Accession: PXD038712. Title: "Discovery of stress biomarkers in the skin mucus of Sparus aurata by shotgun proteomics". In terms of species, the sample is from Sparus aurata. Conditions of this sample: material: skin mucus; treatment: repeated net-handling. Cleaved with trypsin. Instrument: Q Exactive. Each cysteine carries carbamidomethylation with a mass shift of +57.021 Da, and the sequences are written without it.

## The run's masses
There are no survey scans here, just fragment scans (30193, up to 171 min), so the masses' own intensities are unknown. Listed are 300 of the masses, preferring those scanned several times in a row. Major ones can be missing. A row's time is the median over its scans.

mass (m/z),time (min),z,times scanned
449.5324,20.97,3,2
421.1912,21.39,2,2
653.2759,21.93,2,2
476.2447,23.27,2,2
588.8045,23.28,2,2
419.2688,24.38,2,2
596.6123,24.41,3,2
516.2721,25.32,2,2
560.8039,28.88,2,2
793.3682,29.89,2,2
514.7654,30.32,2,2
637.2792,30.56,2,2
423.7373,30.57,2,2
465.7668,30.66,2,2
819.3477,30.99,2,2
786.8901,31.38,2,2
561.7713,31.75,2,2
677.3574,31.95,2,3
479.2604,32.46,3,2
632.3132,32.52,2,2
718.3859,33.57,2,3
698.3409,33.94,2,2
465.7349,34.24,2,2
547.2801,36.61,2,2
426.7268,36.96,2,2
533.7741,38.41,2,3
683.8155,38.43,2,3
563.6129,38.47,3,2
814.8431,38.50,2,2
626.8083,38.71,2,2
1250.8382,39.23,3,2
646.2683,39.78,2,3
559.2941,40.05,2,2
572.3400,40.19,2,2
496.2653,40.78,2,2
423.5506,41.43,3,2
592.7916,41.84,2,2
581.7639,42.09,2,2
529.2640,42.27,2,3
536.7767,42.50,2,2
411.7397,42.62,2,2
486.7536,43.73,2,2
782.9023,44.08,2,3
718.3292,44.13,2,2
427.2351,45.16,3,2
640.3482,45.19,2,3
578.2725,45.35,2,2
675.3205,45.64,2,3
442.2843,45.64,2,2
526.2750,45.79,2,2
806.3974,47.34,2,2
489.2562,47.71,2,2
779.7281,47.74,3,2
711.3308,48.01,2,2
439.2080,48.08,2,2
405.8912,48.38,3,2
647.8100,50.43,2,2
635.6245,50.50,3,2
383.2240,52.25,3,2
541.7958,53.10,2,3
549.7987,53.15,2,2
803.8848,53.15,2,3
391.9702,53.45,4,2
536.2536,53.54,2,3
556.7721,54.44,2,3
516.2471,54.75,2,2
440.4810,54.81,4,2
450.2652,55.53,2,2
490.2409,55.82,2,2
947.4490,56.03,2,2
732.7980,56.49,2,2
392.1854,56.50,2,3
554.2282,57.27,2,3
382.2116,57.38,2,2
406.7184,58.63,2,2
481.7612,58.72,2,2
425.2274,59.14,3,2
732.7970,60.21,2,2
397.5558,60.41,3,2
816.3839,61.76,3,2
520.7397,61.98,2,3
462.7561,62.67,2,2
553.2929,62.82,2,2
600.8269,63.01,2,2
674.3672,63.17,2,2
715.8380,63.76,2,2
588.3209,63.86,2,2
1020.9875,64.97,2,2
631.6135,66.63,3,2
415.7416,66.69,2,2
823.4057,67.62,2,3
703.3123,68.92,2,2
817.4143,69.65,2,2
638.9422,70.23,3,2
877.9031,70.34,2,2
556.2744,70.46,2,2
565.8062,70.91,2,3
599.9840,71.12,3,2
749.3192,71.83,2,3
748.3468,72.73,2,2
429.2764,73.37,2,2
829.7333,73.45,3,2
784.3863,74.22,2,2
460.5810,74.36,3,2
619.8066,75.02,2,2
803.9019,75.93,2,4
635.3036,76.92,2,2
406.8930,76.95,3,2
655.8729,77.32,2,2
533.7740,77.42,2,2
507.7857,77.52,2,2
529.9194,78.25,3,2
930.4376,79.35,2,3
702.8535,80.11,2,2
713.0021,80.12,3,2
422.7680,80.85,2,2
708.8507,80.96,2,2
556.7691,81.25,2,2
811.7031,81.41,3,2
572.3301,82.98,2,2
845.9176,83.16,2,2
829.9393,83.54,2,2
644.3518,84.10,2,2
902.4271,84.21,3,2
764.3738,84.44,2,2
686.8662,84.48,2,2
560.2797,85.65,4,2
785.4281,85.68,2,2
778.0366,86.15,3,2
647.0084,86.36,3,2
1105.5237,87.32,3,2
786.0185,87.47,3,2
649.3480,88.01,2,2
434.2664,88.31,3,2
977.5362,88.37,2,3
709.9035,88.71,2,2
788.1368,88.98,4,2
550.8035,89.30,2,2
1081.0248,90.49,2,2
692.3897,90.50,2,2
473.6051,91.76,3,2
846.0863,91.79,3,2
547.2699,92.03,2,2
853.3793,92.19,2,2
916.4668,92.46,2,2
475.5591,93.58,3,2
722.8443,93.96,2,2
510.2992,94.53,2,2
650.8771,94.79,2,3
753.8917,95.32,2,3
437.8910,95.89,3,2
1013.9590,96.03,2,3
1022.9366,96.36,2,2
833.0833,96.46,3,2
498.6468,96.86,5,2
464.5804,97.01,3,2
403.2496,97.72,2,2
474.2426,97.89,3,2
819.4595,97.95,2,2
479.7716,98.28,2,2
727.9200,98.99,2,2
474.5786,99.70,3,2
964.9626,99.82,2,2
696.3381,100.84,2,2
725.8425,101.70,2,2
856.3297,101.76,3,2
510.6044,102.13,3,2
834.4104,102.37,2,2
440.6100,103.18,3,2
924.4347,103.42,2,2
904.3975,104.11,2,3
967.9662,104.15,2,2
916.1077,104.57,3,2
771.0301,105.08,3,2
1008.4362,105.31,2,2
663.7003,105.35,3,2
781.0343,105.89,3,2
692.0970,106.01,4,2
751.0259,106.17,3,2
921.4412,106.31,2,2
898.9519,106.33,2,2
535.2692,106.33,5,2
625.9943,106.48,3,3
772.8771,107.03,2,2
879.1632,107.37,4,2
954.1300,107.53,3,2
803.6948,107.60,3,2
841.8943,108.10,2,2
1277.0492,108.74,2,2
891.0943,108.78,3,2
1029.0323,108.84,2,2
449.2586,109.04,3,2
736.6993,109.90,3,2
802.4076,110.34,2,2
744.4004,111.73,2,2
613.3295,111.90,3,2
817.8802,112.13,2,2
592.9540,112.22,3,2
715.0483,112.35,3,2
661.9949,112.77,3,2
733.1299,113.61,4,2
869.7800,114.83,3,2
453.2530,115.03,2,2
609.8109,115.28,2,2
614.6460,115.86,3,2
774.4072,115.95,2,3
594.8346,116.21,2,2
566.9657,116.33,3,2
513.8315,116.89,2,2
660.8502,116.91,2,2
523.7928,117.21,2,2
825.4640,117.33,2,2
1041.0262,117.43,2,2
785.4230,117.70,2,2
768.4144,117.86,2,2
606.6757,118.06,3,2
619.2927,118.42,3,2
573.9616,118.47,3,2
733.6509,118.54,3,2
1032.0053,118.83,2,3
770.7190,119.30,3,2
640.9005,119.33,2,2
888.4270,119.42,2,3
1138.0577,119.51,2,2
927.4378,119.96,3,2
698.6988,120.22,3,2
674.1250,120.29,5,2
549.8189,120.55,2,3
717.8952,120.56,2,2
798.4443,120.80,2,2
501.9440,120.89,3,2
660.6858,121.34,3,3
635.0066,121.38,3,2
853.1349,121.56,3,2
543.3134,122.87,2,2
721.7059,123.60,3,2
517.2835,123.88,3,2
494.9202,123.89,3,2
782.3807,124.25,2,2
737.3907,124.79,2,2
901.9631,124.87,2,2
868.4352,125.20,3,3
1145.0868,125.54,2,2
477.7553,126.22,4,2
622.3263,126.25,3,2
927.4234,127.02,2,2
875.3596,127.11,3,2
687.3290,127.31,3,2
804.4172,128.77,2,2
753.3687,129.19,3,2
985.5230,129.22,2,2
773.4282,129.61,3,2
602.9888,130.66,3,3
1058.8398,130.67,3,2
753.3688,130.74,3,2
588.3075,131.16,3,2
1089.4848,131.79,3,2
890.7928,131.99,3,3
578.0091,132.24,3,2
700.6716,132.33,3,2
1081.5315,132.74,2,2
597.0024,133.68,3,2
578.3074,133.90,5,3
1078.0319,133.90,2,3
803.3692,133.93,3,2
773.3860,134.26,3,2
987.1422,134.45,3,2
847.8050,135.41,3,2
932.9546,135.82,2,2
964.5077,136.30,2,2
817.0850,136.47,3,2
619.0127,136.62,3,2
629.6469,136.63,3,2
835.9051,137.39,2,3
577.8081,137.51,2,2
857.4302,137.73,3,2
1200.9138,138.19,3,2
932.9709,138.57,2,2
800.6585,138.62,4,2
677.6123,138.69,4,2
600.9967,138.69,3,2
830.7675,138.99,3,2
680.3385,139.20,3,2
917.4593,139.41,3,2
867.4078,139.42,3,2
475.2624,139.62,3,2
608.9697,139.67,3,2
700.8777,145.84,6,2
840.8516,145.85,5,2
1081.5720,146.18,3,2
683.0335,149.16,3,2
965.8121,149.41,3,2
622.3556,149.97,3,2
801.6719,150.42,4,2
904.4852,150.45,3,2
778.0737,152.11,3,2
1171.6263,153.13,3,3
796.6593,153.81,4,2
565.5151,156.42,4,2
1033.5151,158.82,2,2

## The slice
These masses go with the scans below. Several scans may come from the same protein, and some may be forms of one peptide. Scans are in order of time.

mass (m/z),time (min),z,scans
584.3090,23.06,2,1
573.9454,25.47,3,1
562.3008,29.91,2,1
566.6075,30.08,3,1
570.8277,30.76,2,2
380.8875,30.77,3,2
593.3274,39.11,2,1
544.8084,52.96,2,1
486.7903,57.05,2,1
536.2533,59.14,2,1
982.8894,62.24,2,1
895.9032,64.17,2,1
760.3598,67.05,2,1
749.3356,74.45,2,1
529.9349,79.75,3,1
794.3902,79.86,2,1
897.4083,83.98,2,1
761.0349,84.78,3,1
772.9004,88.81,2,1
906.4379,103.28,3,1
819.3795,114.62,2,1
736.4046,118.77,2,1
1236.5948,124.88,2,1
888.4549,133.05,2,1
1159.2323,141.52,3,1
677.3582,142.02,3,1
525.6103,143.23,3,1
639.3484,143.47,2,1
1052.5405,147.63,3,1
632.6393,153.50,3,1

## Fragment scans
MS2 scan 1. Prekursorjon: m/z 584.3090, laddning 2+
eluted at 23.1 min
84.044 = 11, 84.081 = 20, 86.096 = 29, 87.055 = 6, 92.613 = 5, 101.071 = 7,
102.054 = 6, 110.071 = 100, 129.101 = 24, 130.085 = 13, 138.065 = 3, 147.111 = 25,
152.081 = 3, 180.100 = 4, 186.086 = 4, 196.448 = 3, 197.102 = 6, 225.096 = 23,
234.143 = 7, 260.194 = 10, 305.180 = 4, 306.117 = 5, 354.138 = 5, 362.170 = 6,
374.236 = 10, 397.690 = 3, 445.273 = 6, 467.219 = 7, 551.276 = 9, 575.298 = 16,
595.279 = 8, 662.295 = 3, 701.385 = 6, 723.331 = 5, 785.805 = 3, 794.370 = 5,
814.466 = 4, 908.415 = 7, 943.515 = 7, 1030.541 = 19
Best hit: HSEIQQANLK
Chance of being right: 0.99
Assigned peaks: y1 147.11; y2 260.19; y3 374.24; y4 445.27; y6 701.39; y7 814.47; y8 943.52; y9 1030.54; b2 225.10; b3 354.14; b4 467.22; b5 595.28; b6 723.33; b6++ 362.17; b7 794.37; b7++ 397.69; b8 908.42; y1-H2O 129.10; y1-NH3 130.09; a2 197.10; precursor-H2O++ 575.30; int AN 186.09; imm E-H2O 84.04; imm K-NH3 84.08; imm L/I 86.10; imm N 87.06; imm Q 101.07; imm E 102.05; imm H 110.07

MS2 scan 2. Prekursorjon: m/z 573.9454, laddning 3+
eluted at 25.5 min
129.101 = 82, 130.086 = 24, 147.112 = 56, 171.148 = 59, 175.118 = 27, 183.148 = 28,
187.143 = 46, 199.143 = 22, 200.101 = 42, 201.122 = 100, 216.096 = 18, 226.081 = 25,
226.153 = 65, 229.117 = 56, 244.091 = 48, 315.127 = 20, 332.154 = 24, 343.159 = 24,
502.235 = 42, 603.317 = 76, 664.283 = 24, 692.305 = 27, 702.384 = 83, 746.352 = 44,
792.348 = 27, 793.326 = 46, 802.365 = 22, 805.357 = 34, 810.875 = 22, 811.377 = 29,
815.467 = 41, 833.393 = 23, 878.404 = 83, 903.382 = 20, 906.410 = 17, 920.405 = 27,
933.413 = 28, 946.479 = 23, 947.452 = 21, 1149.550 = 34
Best hit: VENEVTKQEEQQMK
Chance of being right: 0.99
Assigned peaks: y1 147.11; y5++ 332.15; y6 792.35; y7 920.41; y9 1149.55; y12++ 746.35; y13++ 810.88; b2 229.12; b3 343.16; y1-H2O 129.10; y1-NH3 130.09; y7-NH3 903.38; y13-NH3++ 802.37; a2 201.12; y13++ 13C 811.38

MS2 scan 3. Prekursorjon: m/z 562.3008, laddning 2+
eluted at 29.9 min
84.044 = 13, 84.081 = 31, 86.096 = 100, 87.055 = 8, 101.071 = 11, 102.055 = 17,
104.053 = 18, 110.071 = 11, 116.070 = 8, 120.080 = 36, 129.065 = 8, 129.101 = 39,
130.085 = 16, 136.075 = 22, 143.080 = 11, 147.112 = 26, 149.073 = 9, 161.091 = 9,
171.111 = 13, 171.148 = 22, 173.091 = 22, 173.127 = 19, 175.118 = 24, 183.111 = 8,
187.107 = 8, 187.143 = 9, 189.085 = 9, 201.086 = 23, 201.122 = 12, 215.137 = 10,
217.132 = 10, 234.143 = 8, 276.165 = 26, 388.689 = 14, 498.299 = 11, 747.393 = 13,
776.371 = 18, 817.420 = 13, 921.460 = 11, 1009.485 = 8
Best hit: unknown

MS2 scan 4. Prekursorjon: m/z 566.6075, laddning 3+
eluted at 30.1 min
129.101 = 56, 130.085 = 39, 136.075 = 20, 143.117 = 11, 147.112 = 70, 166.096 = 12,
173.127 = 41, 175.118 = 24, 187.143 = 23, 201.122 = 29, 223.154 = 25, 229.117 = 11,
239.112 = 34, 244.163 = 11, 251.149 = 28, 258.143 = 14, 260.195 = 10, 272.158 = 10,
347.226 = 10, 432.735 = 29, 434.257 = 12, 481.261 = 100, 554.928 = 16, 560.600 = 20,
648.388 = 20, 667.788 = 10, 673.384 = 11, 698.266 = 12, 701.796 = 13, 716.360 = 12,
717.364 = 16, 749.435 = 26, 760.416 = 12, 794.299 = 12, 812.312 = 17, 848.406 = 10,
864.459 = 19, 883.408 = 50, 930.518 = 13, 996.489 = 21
Best hit: HTEGSADNHTTLSSLK
Chance of being right: 0.99
Assigned peaks: y1 147.11; y2 260.20; y3 347.23; y4 434.26; y6 648.39; y7 749.44; b2 239.11; b7 698.27; b8 812.31; y1-H2O 129.10; y1-NH3 130.09; b8-H2O 794.30; precursor-H2O+++ 560.60

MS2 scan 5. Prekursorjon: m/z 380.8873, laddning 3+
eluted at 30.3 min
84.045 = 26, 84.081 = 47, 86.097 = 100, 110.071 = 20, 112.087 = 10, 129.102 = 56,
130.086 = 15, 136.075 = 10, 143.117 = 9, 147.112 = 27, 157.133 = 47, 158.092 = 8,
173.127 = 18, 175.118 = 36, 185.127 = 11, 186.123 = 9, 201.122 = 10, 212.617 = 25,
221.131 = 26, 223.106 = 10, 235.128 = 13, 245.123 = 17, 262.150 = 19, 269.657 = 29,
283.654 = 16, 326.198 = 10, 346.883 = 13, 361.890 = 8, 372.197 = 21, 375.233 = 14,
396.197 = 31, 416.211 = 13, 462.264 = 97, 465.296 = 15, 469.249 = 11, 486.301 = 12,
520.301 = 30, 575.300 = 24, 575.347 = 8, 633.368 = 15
Best hit: TNRPPISISR
Chance of being right: 0.99
Assigned peaks: y1 175.12; y2 262.15; y3 375.23; y4 462.26; y5 575.35; y9++ 520.30; b3 372.20; b4 469.25; b4++ 235.13; b5++ 283.65; y1-NH3 158.09; y2-NH3 245.12; int IS-CO 173.13; int IS 201.12; imm L/I 86.10; imm R-NH3 112.09

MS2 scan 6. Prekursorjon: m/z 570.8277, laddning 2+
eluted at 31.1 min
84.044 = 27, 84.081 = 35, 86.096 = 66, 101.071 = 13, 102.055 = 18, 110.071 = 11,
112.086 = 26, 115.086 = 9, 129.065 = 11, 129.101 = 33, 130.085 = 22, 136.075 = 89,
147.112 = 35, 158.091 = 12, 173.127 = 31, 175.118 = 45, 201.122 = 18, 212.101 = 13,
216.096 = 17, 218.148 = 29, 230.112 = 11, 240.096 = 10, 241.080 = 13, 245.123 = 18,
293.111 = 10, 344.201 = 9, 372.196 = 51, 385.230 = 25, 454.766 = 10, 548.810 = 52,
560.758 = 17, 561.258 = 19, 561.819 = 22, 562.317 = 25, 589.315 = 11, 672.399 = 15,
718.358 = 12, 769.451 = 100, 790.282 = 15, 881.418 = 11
Best hit: TNRPPISISR
Chance of being right: 0.90
Assigned peaks: y1 175.12; y6 672.40; y7 769.45; y7++ 385.23; b2 216.10; b3 372.20; y1-NH3 158.09; y2-NH3 245.12; y8-NH3++ 454.77; a3 344.20; precursor-H2O++ 561.82; int IS-CO 173.13; int IS 201.12; imm L/I 86.10; imm R-NH3 112.09; precursor-H2O++ 13C 562.32

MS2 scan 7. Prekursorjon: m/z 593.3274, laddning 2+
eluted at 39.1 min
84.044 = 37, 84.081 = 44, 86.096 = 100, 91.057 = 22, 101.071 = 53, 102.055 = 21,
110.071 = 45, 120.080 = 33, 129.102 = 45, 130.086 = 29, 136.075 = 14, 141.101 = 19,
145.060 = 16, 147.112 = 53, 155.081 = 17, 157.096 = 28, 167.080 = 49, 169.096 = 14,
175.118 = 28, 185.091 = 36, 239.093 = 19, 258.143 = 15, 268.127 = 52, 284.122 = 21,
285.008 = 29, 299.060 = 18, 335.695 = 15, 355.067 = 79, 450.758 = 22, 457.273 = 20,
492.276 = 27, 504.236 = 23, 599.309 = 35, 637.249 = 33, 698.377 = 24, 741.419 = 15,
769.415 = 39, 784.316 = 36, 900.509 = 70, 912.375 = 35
Best hit: PSTPSQSLQLK
Chance of being right: 0.60
Assigned peaks: y1 147.11; y8 900.51; y8++ 450.76; b2 185.09; y1-H2O 129.10; y1-NH3 130.09; y9-H2O++ 492.28; b2-H2O 167.08; b3-H2O 268.13; a2 157.10; a3 258.14; imm Q-NH3 84.04; imm K-NH3 84.08; imm L/I 86.10; imm Q 101.07

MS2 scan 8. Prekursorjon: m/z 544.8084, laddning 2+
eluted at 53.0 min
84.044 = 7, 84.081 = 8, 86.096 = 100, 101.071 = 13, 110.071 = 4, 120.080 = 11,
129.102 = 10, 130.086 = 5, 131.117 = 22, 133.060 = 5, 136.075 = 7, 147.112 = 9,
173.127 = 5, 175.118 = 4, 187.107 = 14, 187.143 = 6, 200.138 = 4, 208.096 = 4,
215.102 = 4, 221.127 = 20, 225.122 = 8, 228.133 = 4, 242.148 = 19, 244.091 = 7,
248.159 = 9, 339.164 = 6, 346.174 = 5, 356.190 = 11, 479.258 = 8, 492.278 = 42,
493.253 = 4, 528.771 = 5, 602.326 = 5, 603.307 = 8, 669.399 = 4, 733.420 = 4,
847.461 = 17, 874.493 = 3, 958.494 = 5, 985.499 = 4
Best hit: IQNIQPFTK
Chance of being right: 0.99
Assigned peaks: y1 147.11; y2 248.16; y4 492.28; y6 733.42; y7 847.46; b2 242.15; b3 356.19; y1-H2O 129.10; y1-NH3 130.09; y5-H2O 602.33; y5-NH3 603.31; y8-NH3 958.49; y8-H2O++ 479.26; b2-NH3 225.12; b3-NH3 339.16; int NI-CO 200.14; int NI 228.13; int PFT 346.17; imm Q-NH3 84.04; imm K-NH3 84.08; imm L/I 86.10; imm Q 101.07; imm F 120.08

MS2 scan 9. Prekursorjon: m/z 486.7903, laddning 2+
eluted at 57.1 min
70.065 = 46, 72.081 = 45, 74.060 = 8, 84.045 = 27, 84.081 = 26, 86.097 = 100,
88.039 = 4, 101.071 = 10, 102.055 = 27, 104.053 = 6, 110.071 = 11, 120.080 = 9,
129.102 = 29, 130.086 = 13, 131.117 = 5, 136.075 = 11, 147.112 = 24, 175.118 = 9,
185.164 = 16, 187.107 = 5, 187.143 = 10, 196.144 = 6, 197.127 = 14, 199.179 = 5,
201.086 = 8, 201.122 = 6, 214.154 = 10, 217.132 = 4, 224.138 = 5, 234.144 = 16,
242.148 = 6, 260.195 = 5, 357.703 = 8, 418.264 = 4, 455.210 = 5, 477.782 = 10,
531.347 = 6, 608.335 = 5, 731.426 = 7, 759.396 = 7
Best hit: QLAELAISK
Chance of being right: 0.90
Assigned peaks: y1 147.11; y2 234.14; y4 418.26; y5 531.35; y7 731.43; b2 242.15; y1-H2O 129.10; y1-NH3 130.09; y4-NH3++ 201.12; y7-NH3++ 357.70; b2-H2O 224.14; b6-H2O 608.34; a1 101.07; a2 214.15; precursor-H2O++ 477.78; imm E-H2O 84.05; imm K-NH3 84.08; imm L/I 86.10; imm E 102.06

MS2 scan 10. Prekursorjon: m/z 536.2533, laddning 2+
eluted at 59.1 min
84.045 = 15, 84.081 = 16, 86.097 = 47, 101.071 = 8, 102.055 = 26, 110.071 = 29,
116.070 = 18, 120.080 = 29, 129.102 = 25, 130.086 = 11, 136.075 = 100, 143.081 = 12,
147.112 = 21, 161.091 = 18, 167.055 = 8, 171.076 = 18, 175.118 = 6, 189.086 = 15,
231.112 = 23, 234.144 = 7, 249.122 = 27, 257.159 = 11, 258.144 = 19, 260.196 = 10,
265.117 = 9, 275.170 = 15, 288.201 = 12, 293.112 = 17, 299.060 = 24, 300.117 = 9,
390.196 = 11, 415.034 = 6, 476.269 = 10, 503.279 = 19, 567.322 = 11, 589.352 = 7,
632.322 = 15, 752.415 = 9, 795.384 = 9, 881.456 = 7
Best hit: EFYELDQK
Chance of being right: 0.99
Assigned peaks: y1 147.11; y2 275.17; y3 390.20; y4 503.28; y5 632.32; y6 795.38; y1-H2O 129.10; y1-NH3 130.09; y2-H2O 257.16; y2-NH3 258.14; a1 102.06; a2 249.12; int YE-CO 265.12; int YE 293.11; imm E-H2O 84.05; imm K-NH3 84.08; imm L/I 86.10; imm Q 101.07; imm F 120.08; imm Y 136.08
Probable second peptide in the scan: STEYLSELK, 2+, precursor 535.27. Ions: b2 189.09; y2 260.20; y4 476.27; y5 589.35; y6 752.42; y7 881.46

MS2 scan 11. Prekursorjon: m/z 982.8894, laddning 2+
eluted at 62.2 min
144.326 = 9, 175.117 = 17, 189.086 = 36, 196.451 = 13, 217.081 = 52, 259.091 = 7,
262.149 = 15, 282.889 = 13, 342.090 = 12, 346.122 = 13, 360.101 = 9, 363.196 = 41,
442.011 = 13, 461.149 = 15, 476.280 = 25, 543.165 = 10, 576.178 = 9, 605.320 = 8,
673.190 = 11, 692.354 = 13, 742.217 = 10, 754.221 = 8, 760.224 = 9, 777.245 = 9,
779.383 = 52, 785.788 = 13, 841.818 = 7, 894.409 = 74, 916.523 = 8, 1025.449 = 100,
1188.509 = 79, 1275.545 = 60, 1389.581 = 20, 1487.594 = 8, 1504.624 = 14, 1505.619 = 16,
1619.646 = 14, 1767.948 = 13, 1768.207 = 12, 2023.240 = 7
Best hit: SEEDDNSYMDSSEITSR
Chance of being right: 0.99
Assigned peaks: y1 175.12; y2 262.15; y3 363.20; y4 476.28; y5 605.32; y6 692.35; y7 779.38; y8 894.41; y9 1025.45; y10 1188.51; y11 1275.55; y12 1389.58; y13 1504.62; y14 1619.65; b2 217.08; b3 346.12; b4 461.15; b5 576.18; b7 777.25; y13-NH3 1487.59; b6-NH3 673.19; b7-NH3 760.22; a2 189.09; int EE 259.09; int EDD-H2O 342.09; int EDD 360.10; y13 13C 1505.62

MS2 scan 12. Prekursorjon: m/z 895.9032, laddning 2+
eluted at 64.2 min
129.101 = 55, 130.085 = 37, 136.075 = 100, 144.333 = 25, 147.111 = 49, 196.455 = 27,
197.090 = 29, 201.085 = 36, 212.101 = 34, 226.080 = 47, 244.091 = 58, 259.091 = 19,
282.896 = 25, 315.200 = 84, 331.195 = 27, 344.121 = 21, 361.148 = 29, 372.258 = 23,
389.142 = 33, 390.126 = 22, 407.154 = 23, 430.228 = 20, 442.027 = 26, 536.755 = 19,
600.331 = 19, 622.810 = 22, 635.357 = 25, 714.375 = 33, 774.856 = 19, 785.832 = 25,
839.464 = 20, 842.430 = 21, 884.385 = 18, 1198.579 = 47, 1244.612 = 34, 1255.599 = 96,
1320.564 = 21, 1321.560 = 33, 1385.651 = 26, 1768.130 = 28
Best hit: ENYEGPMQQNGLDPAK
Chance of being right: 0.99
Assigned peaks: y1 147.11; y3 315.20; y4 430.23; y6 600.33; y7 714.38; y8 842.43; y11 1198.58; y12 1255.60; b2 244.09; b3 407.15; y1-H2O 129.10; y1-NH3 130.09; b2-H2O 226.08; b3-H2O 389.14; b3-NH3 390.13; imm Y 136.08

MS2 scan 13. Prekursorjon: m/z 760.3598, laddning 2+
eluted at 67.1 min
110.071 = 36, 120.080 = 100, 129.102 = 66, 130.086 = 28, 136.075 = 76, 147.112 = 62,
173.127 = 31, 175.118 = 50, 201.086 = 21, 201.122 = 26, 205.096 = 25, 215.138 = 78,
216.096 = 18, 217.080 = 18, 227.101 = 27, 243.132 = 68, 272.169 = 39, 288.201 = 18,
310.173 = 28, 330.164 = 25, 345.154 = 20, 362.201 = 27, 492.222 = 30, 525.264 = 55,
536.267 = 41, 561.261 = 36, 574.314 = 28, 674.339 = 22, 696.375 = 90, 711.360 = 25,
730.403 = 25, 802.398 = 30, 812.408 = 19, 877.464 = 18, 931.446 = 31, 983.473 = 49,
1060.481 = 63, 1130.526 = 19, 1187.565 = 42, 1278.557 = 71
Best hit: FGQGFGNTSVYSQK
Chance of being right: 0.99
Assigned peaks: y1 147.11; y3 362.20; y4 525.26; y6 711.36; y7 812.41; y9 983.47; y11 1187.57; b2 205.10; y1-H2O 129.10; y1-NH3 130.09; imm F 120.08; imm Y 136.08
Probable second peptide in the scan: IESMEEQLEQER, 2+, precursor 760.85. Ions: y1 175.12; b2 243.13; b3 330.16; y4 561.26; y5 674.34; y6 802.40; y7 931.45; y8 1060.48; y10 1278.56

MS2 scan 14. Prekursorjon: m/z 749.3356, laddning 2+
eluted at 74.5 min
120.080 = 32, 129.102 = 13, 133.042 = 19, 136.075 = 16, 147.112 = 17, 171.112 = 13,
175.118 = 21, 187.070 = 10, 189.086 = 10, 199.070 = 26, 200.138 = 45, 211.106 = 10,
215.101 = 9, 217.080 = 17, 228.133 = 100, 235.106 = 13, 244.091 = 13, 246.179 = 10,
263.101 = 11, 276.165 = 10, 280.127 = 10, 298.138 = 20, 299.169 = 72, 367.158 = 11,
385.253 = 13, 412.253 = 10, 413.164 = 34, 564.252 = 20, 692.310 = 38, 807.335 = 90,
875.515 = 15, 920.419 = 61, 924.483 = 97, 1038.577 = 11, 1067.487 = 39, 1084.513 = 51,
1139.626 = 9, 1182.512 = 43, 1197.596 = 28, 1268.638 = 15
Best hit: ESVDFLDQCQTR
Chance of being right: 0.99
Assigned peaks: y1 175.12; y2 276.17; y4 564.25; y5 692.31; y6 807.34; y7 920.42; y8 1067.49; y9 1182.51; b2 217.08; b2-H2O 199.07; b3-H2O 298.14; b4-H2O 413.16; a2 189.09; int VD 215.10; int DF-CO 235.11; int DQ 244.09; int DF 263.10; imm F 120.08; imm C(cam) 133.04
Probable second peptide in the scan: NLALCPENQAPLR, 2+, precursor 748.39. Ions: b2 228.13; b3 299.17; y3 385.25; b4 412.25; y8 924.48; y9 1084.51; y10 1197.60; y11 1268.64

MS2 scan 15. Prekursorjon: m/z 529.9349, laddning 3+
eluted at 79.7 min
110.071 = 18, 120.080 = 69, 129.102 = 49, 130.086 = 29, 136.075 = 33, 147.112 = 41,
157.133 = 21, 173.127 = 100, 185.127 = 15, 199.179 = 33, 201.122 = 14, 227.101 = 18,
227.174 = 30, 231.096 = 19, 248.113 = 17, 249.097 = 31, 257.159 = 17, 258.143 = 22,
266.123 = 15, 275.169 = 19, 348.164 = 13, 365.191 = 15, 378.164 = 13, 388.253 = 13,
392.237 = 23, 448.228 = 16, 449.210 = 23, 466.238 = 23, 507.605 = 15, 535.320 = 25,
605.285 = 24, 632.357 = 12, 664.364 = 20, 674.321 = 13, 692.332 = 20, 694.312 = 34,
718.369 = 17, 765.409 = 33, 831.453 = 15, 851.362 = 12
Best hit: QHVTPEMTEFLQK
Chance of being right: 0.99
Assigned peaks: y1 147.11; y2 275.17; y3 388.25; y4 535.32; y5 664.36; y6 765.41; b2 266.12; b3 365.19; b4 466.24; b6 692.33; y1-H2O 129.10; y1-NH3 130.09; y2-H2O 257.16; y2-NH3 258.14; b2-H2O 248.11; b2-NH3 249.10; b3-NH3 348.16; b4-H2O 448.23; b4-NH3 449.21; b6-H2O 674.32; int VT-CO 173.13; int VT 201.12; int PE 227.10; int TE 231.10; int TEF 378.16; imm H 110.07; imm F 120.08

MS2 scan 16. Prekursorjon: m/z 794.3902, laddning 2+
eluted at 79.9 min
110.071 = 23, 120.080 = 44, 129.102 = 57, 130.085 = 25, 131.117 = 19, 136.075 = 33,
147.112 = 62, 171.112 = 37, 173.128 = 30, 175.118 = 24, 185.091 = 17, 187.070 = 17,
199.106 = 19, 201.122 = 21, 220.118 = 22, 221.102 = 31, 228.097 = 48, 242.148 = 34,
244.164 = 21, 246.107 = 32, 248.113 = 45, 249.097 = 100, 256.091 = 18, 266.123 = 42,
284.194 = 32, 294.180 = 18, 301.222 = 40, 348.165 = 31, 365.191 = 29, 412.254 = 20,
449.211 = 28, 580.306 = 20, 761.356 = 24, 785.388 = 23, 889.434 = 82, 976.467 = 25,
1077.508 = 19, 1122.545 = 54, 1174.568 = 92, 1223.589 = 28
Same neutral mass as scan 15, at another charge and at about the same time. Recurring here: scan 15's b2, b3 and y1.
Best hit: QHVTPEMTEFLQK
Chance of being right: 0.90
Assigned peaks: y1 147.11; y9 1122.55; y10 1223.59; b2 266.12; b3 365.19; y1-H2O 129.10; y1-NH3 130.09; b2-H2O 248.11; b2-NH3 249.10; b3-NH3 348.17; b4-NH3 449.21; precursor-H2O++ 785.39; imm H 110.07; imm F 120.08
Probable second peptide in the scan: LGLQPTSPPDASQFK, 2+, precursor 793.42. Ions: b2 171.11; b3 284.19; y2 294.18; b4 412.25; y5 580.31; y8 889.43; y9 976.47; y10 1077.51; y11 1174.57

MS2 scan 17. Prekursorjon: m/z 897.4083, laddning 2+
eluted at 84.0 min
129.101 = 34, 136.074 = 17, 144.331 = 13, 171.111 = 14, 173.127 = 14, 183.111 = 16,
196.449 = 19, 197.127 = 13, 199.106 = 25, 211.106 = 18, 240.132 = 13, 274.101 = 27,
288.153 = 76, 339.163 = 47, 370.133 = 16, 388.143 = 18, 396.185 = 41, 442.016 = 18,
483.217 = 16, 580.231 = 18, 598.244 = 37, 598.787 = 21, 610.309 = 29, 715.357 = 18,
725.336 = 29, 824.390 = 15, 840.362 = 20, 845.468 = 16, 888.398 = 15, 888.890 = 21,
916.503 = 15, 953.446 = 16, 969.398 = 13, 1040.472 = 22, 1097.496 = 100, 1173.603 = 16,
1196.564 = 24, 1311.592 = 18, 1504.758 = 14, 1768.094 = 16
Best hit: [Gln->pyro-Glu]-QVQGSDVGSIDDFCRK
Chance of being right: 0.99
Assigned peaks: y4 610.31; y5 725.34; y6 840.36; y7 953.45; y8 1040.47; y9 1097.50; y10 1196.56; y10++ 598.79; y11 1311.59; b2 211.11; b3 339.16; b4 396.19; b5 483.22; b6 598.24; y1-H2O 129.10; b6-H2O 580.23; a2 183.11; precursor-H2O++ 888.40; precursor-NH3++ 888.89; int QGSD 388.14

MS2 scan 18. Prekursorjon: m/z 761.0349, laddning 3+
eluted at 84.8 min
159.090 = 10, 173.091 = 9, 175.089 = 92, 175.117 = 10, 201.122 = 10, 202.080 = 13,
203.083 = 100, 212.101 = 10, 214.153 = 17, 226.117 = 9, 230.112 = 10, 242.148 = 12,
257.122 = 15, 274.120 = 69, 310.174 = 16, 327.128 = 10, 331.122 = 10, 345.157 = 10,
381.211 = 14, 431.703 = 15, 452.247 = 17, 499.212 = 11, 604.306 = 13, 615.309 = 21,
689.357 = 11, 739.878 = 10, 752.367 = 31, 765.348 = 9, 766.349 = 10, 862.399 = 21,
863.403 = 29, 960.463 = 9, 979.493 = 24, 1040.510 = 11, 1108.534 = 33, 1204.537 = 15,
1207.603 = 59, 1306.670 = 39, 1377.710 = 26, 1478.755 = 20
Best hit: AMAANSEQTAVVENLHYAAYK
Chance of being right: 0.99
Assigned peaks: y2 310.17; y3 381.21; y4 452.25; y5 615.31; y6 752.37; y8 979.49; y9 1108.53; y10 1207.60; y10++ 604.31; y11 1306.67; y12 1377.71; y12++ 689.36; y13 1478.76; y13++ 739.88; b2 203.08; b3 274.12; b4 345.16; a2 175.09; int TA 173.09; int NS 202.08; int QT-H2O 212.10; int QT 230.11; int AAN 257.12; int NSE 331.12

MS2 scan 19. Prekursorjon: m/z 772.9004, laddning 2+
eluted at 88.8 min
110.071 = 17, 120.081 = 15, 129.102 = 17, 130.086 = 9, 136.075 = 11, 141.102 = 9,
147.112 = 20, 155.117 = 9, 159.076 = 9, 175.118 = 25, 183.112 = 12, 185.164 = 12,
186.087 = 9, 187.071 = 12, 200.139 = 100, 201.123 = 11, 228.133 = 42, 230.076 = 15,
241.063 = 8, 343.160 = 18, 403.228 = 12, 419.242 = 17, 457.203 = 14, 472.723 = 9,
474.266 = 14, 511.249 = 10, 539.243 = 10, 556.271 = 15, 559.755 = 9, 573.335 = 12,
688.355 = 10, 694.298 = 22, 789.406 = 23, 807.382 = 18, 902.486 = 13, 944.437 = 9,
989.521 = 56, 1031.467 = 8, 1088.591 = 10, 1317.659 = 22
Best hit: NIDNVSLTDVANAAK
Chance of being right: 0.99
Assigned peaks: y1 147.11; y4 403.23; y5 474.27; y6 573.34; y7 688.36; y8 789.41; y9 902.49; y10 989.52; y11 1088.59; y13 1317.66; b2 228.13; b3 343.16; b4 457.20; b5 556.27; y1-H2O 129.10; y1-NH3 130.09; y2-NH3 201.12; b5-NH3 539.24; a2 200.14; int AN 186.09; int DN 230.08

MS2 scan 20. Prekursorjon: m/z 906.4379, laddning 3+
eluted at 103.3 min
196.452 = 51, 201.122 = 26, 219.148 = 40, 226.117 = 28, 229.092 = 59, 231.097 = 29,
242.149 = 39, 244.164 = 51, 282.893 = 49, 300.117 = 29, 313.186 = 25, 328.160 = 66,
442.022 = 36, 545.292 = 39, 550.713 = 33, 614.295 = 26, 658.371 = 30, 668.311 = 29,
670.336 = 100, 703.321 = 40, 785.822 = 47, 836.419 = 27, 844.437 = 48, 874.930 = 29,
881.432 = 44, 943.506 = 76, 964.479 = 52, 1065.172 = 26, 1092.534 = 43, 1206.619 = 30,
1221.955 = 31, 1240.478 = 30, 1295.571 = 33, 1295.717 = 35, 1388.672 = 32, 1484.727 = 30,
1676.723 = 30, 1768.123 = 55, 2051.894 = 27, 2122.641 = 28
Best hit: no reliable match

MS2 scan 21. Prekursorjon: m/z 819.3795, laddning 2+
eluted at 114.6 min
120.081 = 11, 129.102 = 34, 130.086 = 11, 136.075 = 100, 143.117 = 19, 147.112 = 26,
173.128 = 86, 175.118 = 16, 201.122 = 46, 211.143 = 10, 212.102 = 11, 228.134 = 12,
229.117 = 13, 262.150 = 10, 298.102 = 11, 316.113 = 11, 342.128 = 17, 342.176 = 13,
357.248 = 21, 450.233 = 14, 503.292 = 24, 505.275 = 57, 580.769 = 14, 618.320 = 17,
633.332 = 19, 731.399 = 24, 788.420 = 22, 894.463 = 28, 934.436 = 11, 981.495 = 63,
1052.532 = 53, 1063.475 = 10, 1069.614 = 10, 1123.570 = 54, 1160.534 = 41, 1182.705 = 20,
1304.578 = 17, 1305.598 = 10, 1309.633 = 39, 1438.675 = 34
Best hit: GLYGSPEDWGAPNFK
Chance of being right: 0.99
Assigned peaks: y1 147.11; y4 505.28; y6 633.33; y8 934.44; y9 1063.48; y10 1160.53; y10++ 580.77; y12 1304.58; y1-H2O 129.10; y1-NH3 130.09; a2 143.12; int PED 342.13; imm F 120.08; imm Y 136.08
Probable second peptide in the scan: TVEGEAASYLDQISR, 2+, precursor 819.91. Ions: y1 175.12; b2 201.12; y2 262.15; y4 503.29; y5 618.32; y6 731.40; y7 894.46; y8 981.50; y9 1052.53; y10 1123.57; y12 1309.63; y13 1438.68

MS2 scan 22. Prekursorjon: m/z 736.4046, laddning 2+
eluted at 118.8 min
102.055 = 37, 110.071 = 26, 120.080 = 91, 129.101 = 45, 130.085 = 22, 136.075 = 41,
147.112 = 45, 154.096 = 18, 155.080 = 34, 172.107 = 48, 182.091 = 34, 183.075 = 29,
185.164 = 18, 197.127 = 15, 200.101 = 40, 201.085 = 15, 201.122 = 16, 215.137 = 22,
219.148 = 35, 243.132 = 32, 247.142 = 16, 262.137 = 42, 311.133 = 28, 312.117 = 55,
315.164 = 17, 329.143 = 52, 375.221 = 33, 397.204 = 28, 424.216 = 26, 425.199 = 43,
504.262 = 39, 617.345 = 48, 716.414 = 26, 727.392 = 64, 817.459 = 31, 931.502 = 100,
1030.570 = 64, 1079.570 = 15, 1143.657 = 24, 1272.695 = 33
Best hit: QAELVNTVLELDK
Chance of being right: 0.99
Assigned peaks: y1 147.11; y2 262.14; y3 375.22; y4 504.26; y5 617.35; y6 716.41; y7 817.46; y8 931.50; y9 1030.57; y10 1143.66; y11 1272.70; b2 200.10; b3 329.14; y1-H2O 129.10; y1-NH3 130.09; b2-H2O 182.09; b2-NH3 183.08; b3-H2O 311.13; b3-NH3 312.12; b4-H2O 424.22; b4-NH3 425.20; b10-H2O 1079.57; a2 172.11; precursor-H2O++ 727.39; int AE 201.09; int TV 201.12; int EL-CO 215.14; int EL 243.13; int VNT 315.16; imm E 102.06

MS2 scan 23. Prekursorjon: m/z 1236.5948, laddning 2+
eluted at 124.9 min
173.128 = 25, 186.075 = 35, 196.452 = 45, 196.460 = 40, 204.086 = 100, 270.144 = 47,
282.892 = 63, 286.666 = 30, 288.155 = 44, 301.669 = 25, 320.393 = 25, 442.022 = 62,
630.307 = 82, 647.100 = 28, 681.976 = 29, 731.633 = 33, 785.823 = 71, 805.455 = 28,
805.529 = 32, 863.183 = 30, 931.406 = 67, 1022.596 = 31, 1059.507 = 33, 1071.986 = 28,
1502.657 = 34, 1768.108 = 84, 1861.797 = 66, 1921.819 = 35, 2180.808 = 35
Best hit: TVSLPLPDFGPDSSAQTEPDAAEK
Chance of being right: 0.60
Assigned peaks: y6 630.31; y15 1502.66; y18 1861.80; y18++ 931.41; b3 288.16; b3-H2O 270.14; a2 173.13

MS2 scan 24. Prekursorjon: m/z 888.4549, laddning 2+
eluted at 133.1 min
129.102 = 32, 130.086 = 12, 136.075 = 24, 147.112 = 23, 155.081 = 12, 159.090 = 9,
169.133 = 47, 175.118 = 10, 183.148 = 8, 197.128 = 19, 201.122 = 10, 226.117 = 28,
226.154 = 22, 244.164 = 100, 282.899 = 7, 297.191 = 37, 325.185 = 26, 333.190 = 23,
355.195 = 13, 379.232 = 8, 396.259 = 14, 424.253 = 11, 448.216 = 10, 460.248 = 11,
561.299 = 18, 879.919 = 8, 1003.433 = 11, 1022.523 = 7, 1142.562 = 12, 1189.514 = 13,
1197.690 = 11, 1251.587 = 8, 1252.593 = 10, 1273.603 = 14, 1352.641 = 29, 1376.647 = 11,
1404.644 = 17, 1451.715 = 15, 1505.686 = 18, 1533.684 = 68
Best hit: AGPVVTDNSNFILDWK
Chance of being right: 0.99
Assigned peaks: y1 147.11; y2 333.19; y3 448.22; y4 561.30; y8 1022.52; y10 1251.59; y11 1352.64; y12 1451.72; b3 226.12; b4 325.19; b5 424.25; y1-H2O 129.10; y1-NH3 130.09; a4 297.19; a5 396.26; imm W 159.09; y10 13C 1252.59

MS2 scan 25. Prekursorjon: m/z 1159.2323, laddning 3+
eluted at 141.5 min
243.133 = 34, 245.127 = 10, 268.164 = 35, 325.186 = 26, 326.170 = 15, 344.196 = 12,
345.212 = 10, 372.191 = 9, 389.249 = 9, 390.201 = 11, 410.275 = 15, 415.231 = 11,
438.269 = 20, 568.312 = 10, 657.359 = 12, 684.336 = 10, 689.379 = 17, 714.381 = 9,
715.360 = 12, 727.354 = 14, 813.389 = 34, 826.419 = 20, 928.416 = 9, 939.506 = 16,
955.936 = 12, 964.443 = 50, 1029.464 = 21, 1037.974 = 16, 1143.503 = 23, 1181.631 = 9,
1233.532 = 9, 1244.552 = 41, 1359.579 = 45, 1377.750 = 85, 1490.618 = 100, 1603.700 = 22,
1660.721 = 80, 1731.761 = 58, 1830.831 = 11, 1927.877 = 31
Best hit: VGTTENIFVECQDYTGGNIPVEIIVMNHPTK
Chance of being right: 0.60
Assigned peaks: y3 345.21; y6 727.35; y7 826.42; y8 939.51; y10 1181.63; y12 1377.75; y12++ 689.38; b7 715.36; b11-NH3 1233.53

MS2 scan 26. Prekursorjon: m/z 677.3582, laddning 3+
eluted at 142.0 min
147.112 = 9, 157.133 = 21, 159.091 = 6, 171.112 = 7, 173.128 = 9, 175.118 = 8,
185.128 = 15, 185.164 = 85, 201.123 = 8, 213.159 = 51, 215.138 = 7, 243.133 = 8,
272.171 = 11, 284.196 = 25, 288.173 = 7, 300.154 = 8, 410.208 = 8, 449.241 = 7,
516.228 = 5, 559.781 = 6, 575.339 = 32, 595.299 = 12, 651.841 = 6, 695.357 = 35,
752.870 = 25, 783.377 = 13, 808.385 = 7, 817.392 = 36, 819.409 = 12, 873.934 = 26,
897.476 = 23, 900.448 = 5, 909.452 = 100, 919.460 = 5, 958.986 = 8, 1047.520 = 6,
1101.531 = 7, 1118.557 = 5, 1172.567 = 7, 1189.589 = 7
Best hit: LVALEDSIAALDEDFRPR
Chance of being right: 0.99
Assigned peaks: y1 175.12; y2 272.17; y4 575.34; y4++ 288.17; y6 819.41; y6++ 410.21; y8 1047.52; y9 1118.56; y9++ 559.78; y10 1189.59; y10++ 595.30; y11++ 651.84; y12++ 695.36; y13++ 752.87; y14++ 817.39; y15++ 873.93; y16++ 909.45; y17++ 958.99; b2 213.16; b3 284.20; y9-NH3 1101.53; y10-NH3 1172.57; y14-H2O++ 808.39; y16-H2O++ 900.45; b17-H2O++ 919.46; a2 185.16; int AL-CO 157.13; int VA 171.11; int SI-CO 173.13; int AL 185.13; int SI 201.12; int LE-CO 215.14; int LE 243.13; int ALD 300.15

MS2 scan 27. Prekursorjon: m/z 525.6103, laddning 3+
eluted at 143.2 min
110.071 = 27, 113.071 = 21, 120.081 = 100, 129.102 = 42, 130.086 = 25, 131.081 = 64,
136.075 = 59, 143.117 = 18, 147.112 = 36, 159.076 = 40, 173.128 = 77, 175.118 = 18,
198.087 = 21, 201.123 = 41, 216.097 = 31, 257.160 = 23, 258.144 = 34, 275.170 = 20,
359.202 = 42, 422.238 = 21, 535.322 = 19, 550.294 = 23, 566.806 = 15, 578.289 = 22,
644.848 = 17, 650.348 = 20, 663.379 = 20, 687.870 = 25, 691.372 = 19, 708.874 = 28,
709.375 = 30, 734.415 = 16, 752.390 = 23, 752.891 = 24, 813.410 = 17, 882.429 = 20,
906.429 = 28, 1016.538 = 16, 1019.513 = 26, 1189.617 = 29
Best hit: unassigned

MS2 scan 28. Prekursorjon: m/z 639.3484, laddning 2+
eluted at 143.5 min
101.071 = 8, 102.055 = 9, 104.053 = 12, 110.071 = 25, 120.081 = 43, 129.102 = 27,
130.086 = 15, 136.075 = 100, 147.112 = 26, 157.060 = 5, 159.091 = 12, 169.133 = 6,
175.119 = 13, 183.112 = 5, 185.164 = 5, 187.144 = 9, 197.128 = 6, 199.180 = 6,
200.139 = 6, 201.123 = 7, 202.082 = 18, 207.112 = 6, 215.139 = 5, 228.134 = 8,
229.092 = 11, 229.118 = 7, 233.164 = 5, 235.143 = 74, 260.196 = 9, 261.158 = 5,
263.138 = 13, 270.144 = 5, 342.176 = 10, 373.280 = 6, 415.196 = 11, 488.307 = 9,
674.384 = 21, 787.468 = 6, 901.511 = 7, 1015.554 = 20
Best hit: YVNNIWDLLK
Chance of being right: 0.99
Assigned peaks: y1 147.11; y2 260.20; y3 373.28; y4 488.31; y5 674.38; y6 787.47; y7 901.51; y8 1015.55; b2 263.14; y1-H2O 129.10; y1-NH3 130.09; a2 235.14; int NI-CO 200.14; int DL-CO 201.12; int NI 228.13; int NN 229.09; int DL 229.12; int NNI 342.18; int IWD 415.20; imm Y 136.08; imm W 159.09

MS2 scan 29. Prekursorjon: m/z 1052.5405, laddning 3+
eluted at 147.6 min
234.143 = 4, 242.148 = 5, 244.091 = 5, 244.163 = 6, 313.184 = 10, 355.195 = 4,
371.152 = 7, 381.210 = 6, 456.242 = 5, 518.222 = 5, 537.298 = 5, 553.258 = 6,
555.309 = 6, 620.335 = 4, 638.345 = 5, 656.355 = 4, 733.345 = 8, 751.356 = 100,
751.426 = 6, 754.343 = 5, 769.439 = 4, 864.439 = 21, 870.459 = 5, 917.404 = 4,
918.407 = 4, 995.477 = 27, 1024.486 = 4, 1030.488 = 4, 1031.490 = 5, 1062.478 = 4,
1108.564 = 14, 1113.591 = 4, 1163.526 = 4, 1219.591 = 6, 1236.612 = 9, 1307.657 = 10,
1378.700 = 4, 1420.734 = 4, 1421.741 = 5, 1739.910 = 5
Best hit: LASTTVTLTNENSFQQLAQIMIPTGDFSK
Chance of being right: 0.90
Assigned peaks: y2 234.14; y3 381.21; y5 553.26; y7 751.36; y8 864.44; y9 995.48; y10 1108.56; y11 1236.61; y12 1307.66; y13 1420.73; y7-H2O 733.35; y11-NH3 1219.59; b4-H2O 355.20; b5-H2O 456.24; b6-H2O 555.31; b7-H2O 656.36; b8-H2O 769.44; a3 244.16; int QL 242.15; int NE 244.09; int QLA 313.18; int PTGD 371.15; int PTGDF 518.22; y13 13C 1421.74

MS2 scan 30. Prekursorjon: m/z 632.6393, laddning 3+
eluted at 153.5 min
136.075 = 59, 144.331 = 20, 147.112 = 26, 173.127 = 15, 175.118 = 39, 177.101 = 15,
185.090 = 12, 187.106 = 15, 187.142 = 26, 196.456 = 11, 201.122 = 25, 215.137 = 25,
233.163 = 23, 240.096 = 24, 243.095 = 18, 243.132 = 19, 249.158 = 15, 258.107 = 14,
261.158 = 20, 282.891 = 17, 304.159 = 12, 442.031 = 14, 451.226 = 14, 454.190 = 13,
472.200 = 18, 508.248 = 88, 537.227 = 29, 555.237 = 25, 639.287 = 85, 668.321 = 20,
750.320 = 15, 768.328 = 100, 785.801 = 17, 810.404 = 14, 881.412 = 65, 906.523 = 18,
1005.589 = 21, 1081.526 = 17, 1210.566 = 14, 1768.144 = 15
Best hit: [Acetyl]-AEQTTLESLLEMGFER
Chance of being right: 0.99
Assigned peaks: y1 175.12; y2 304.16; y3 451.23; y4 508.25; y5 639.29; y6 768.33; y7 881.41; y9 1081.53; y10 1210.57; b2 243.10; b4 472.20; y6-H2O 750.32; b4-H2O 454.19; b5-H2O 555.24; b6-H2O 668.32; int SL-CO 173.13; int TL-CO 187.14; int SL 201.12; int TL 215.14; int EQ-H2O 240.10; int LE 243.13; int EQ 258.11

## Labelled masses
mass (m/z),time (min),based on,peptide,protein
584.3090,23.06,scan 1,HSEIQQANLK,COPB2
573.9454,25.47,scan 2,VENEVTKQEEQQMK,crybg1a
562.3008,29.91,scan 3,unknown,-
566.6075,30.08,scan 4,HTEGSADNHTTLSSLK,crybg1a
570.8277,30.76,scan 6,TNRPPISISR,RPL18
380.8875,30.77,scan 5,TNRPPISISR,RPL18
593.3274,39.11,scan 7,PSTPSQSLQLK (uncertain),"crybg1a, if the peptide is right"
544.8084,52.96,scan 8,IQNIQPFTK,stat6
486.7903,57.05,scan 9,QLAELAISK,COPB2
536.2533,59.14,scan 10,EFYELDQK,PMM2
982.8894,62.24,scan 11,SEEDDNSYMDSSEITSR,Complement C3-like (A0A671YQN5)
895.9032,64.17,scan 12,ENYEGPMQQNGLDPAK,stat6
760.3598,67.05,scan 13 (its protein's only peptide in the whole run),FGQGFGNTSVYSQK,STEEP1 (rests on one peptide)
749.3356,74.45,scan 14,ESVDFLDQCQTR,stat6
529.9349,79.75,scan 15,QHVTPEMTEFLQK,PMM2
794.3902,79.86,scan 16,QHVTPEMTEFLQK,PMM2
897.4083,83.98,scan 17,[Gln->pyro-Glu]-QVQGSDVGSIDDFCRK,VPS28
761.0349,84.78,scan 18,AMAANSEQTAVVENLHYAAYK,UQCRC2
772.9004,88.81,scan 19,NIDNVSLTDVANAAK,UQCRC2
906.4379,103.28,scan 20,unknown,-
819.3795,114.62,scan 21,GLYGSPEDWGAPNFK,crybg1a
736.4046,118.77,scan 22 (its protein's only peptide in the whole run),QAELVNTVLELDK,bpifcl (rests on one peptide)
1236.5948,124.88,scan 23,TVSLPLPDFGPDSSAQTEPDAAEK (uncertain),"TRMT61A, if the peptide is right"
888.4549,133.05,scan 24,AGPVVTDNSNFILDWK,RPIA
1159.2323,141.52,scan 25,VGTTENIFVECQDYTGGNIPVEIIVMNHPTK (uncertain),"a variant or close relative of Complement C3-like (A0A671YQN5), if the peptide is right"
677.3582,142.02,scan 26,LVALEDSIAALDEDFRPR,crybg1a
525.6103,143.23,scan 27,unknown,-
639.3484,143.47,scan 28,YVNNIWDLLK,CUL3
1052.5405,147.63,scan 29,LASTTVTLTNENSFQQLAQIMIPTGDFSK,a variant or close relative of Complement C3-like (A0A671YQN5)
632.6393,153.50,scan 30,[Acetyl]-AEQTTLESLLEMGFER,ubxn1

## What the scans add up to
- Scans 1 and 9: 2 peptides of Coatomer subunit beta' (COPB2, A0A671Z3D3). These scans cover residues 319-328 and 672-680 of its 937 residues.
- Scans 2, 4, 21 and 26: 4 peptides of Crystallin beta-gamma domain containing 1a (crybg1a, A0A671W128). These scans cover residues 167-182, 370-383, 2328-2342 and 2374-2391 of its 2667 residues. Scan 7 may belong here too.
- Scans 8, 12 and 14: 3 peptides of Signal transducer and activator of transcription (stat6, A0A671XTV0). These scans cover residues 175-190, 220-231 and 608-616 of its 759 residues.
- Scans 10, 15 and 16: 2 peptides of Phosphomannomutase (PMM2, A0A671UVY5). These scans cover residues 25-37 and 146-153 of its 250 residues.
- Scans 11 and 29: 2 peptides of Complement C3-like (LOC115582874, A0A671YQN5) or of its close relatives. Scan 25 may belong here too.
- Scans 18 and 19: 2 peptides of Ubiquinol-cytochrome c reductase core protein 2b (UQCRC2, A0A671TUA6). These scans cover residues 168-188 and 420-434 of its 458 residues.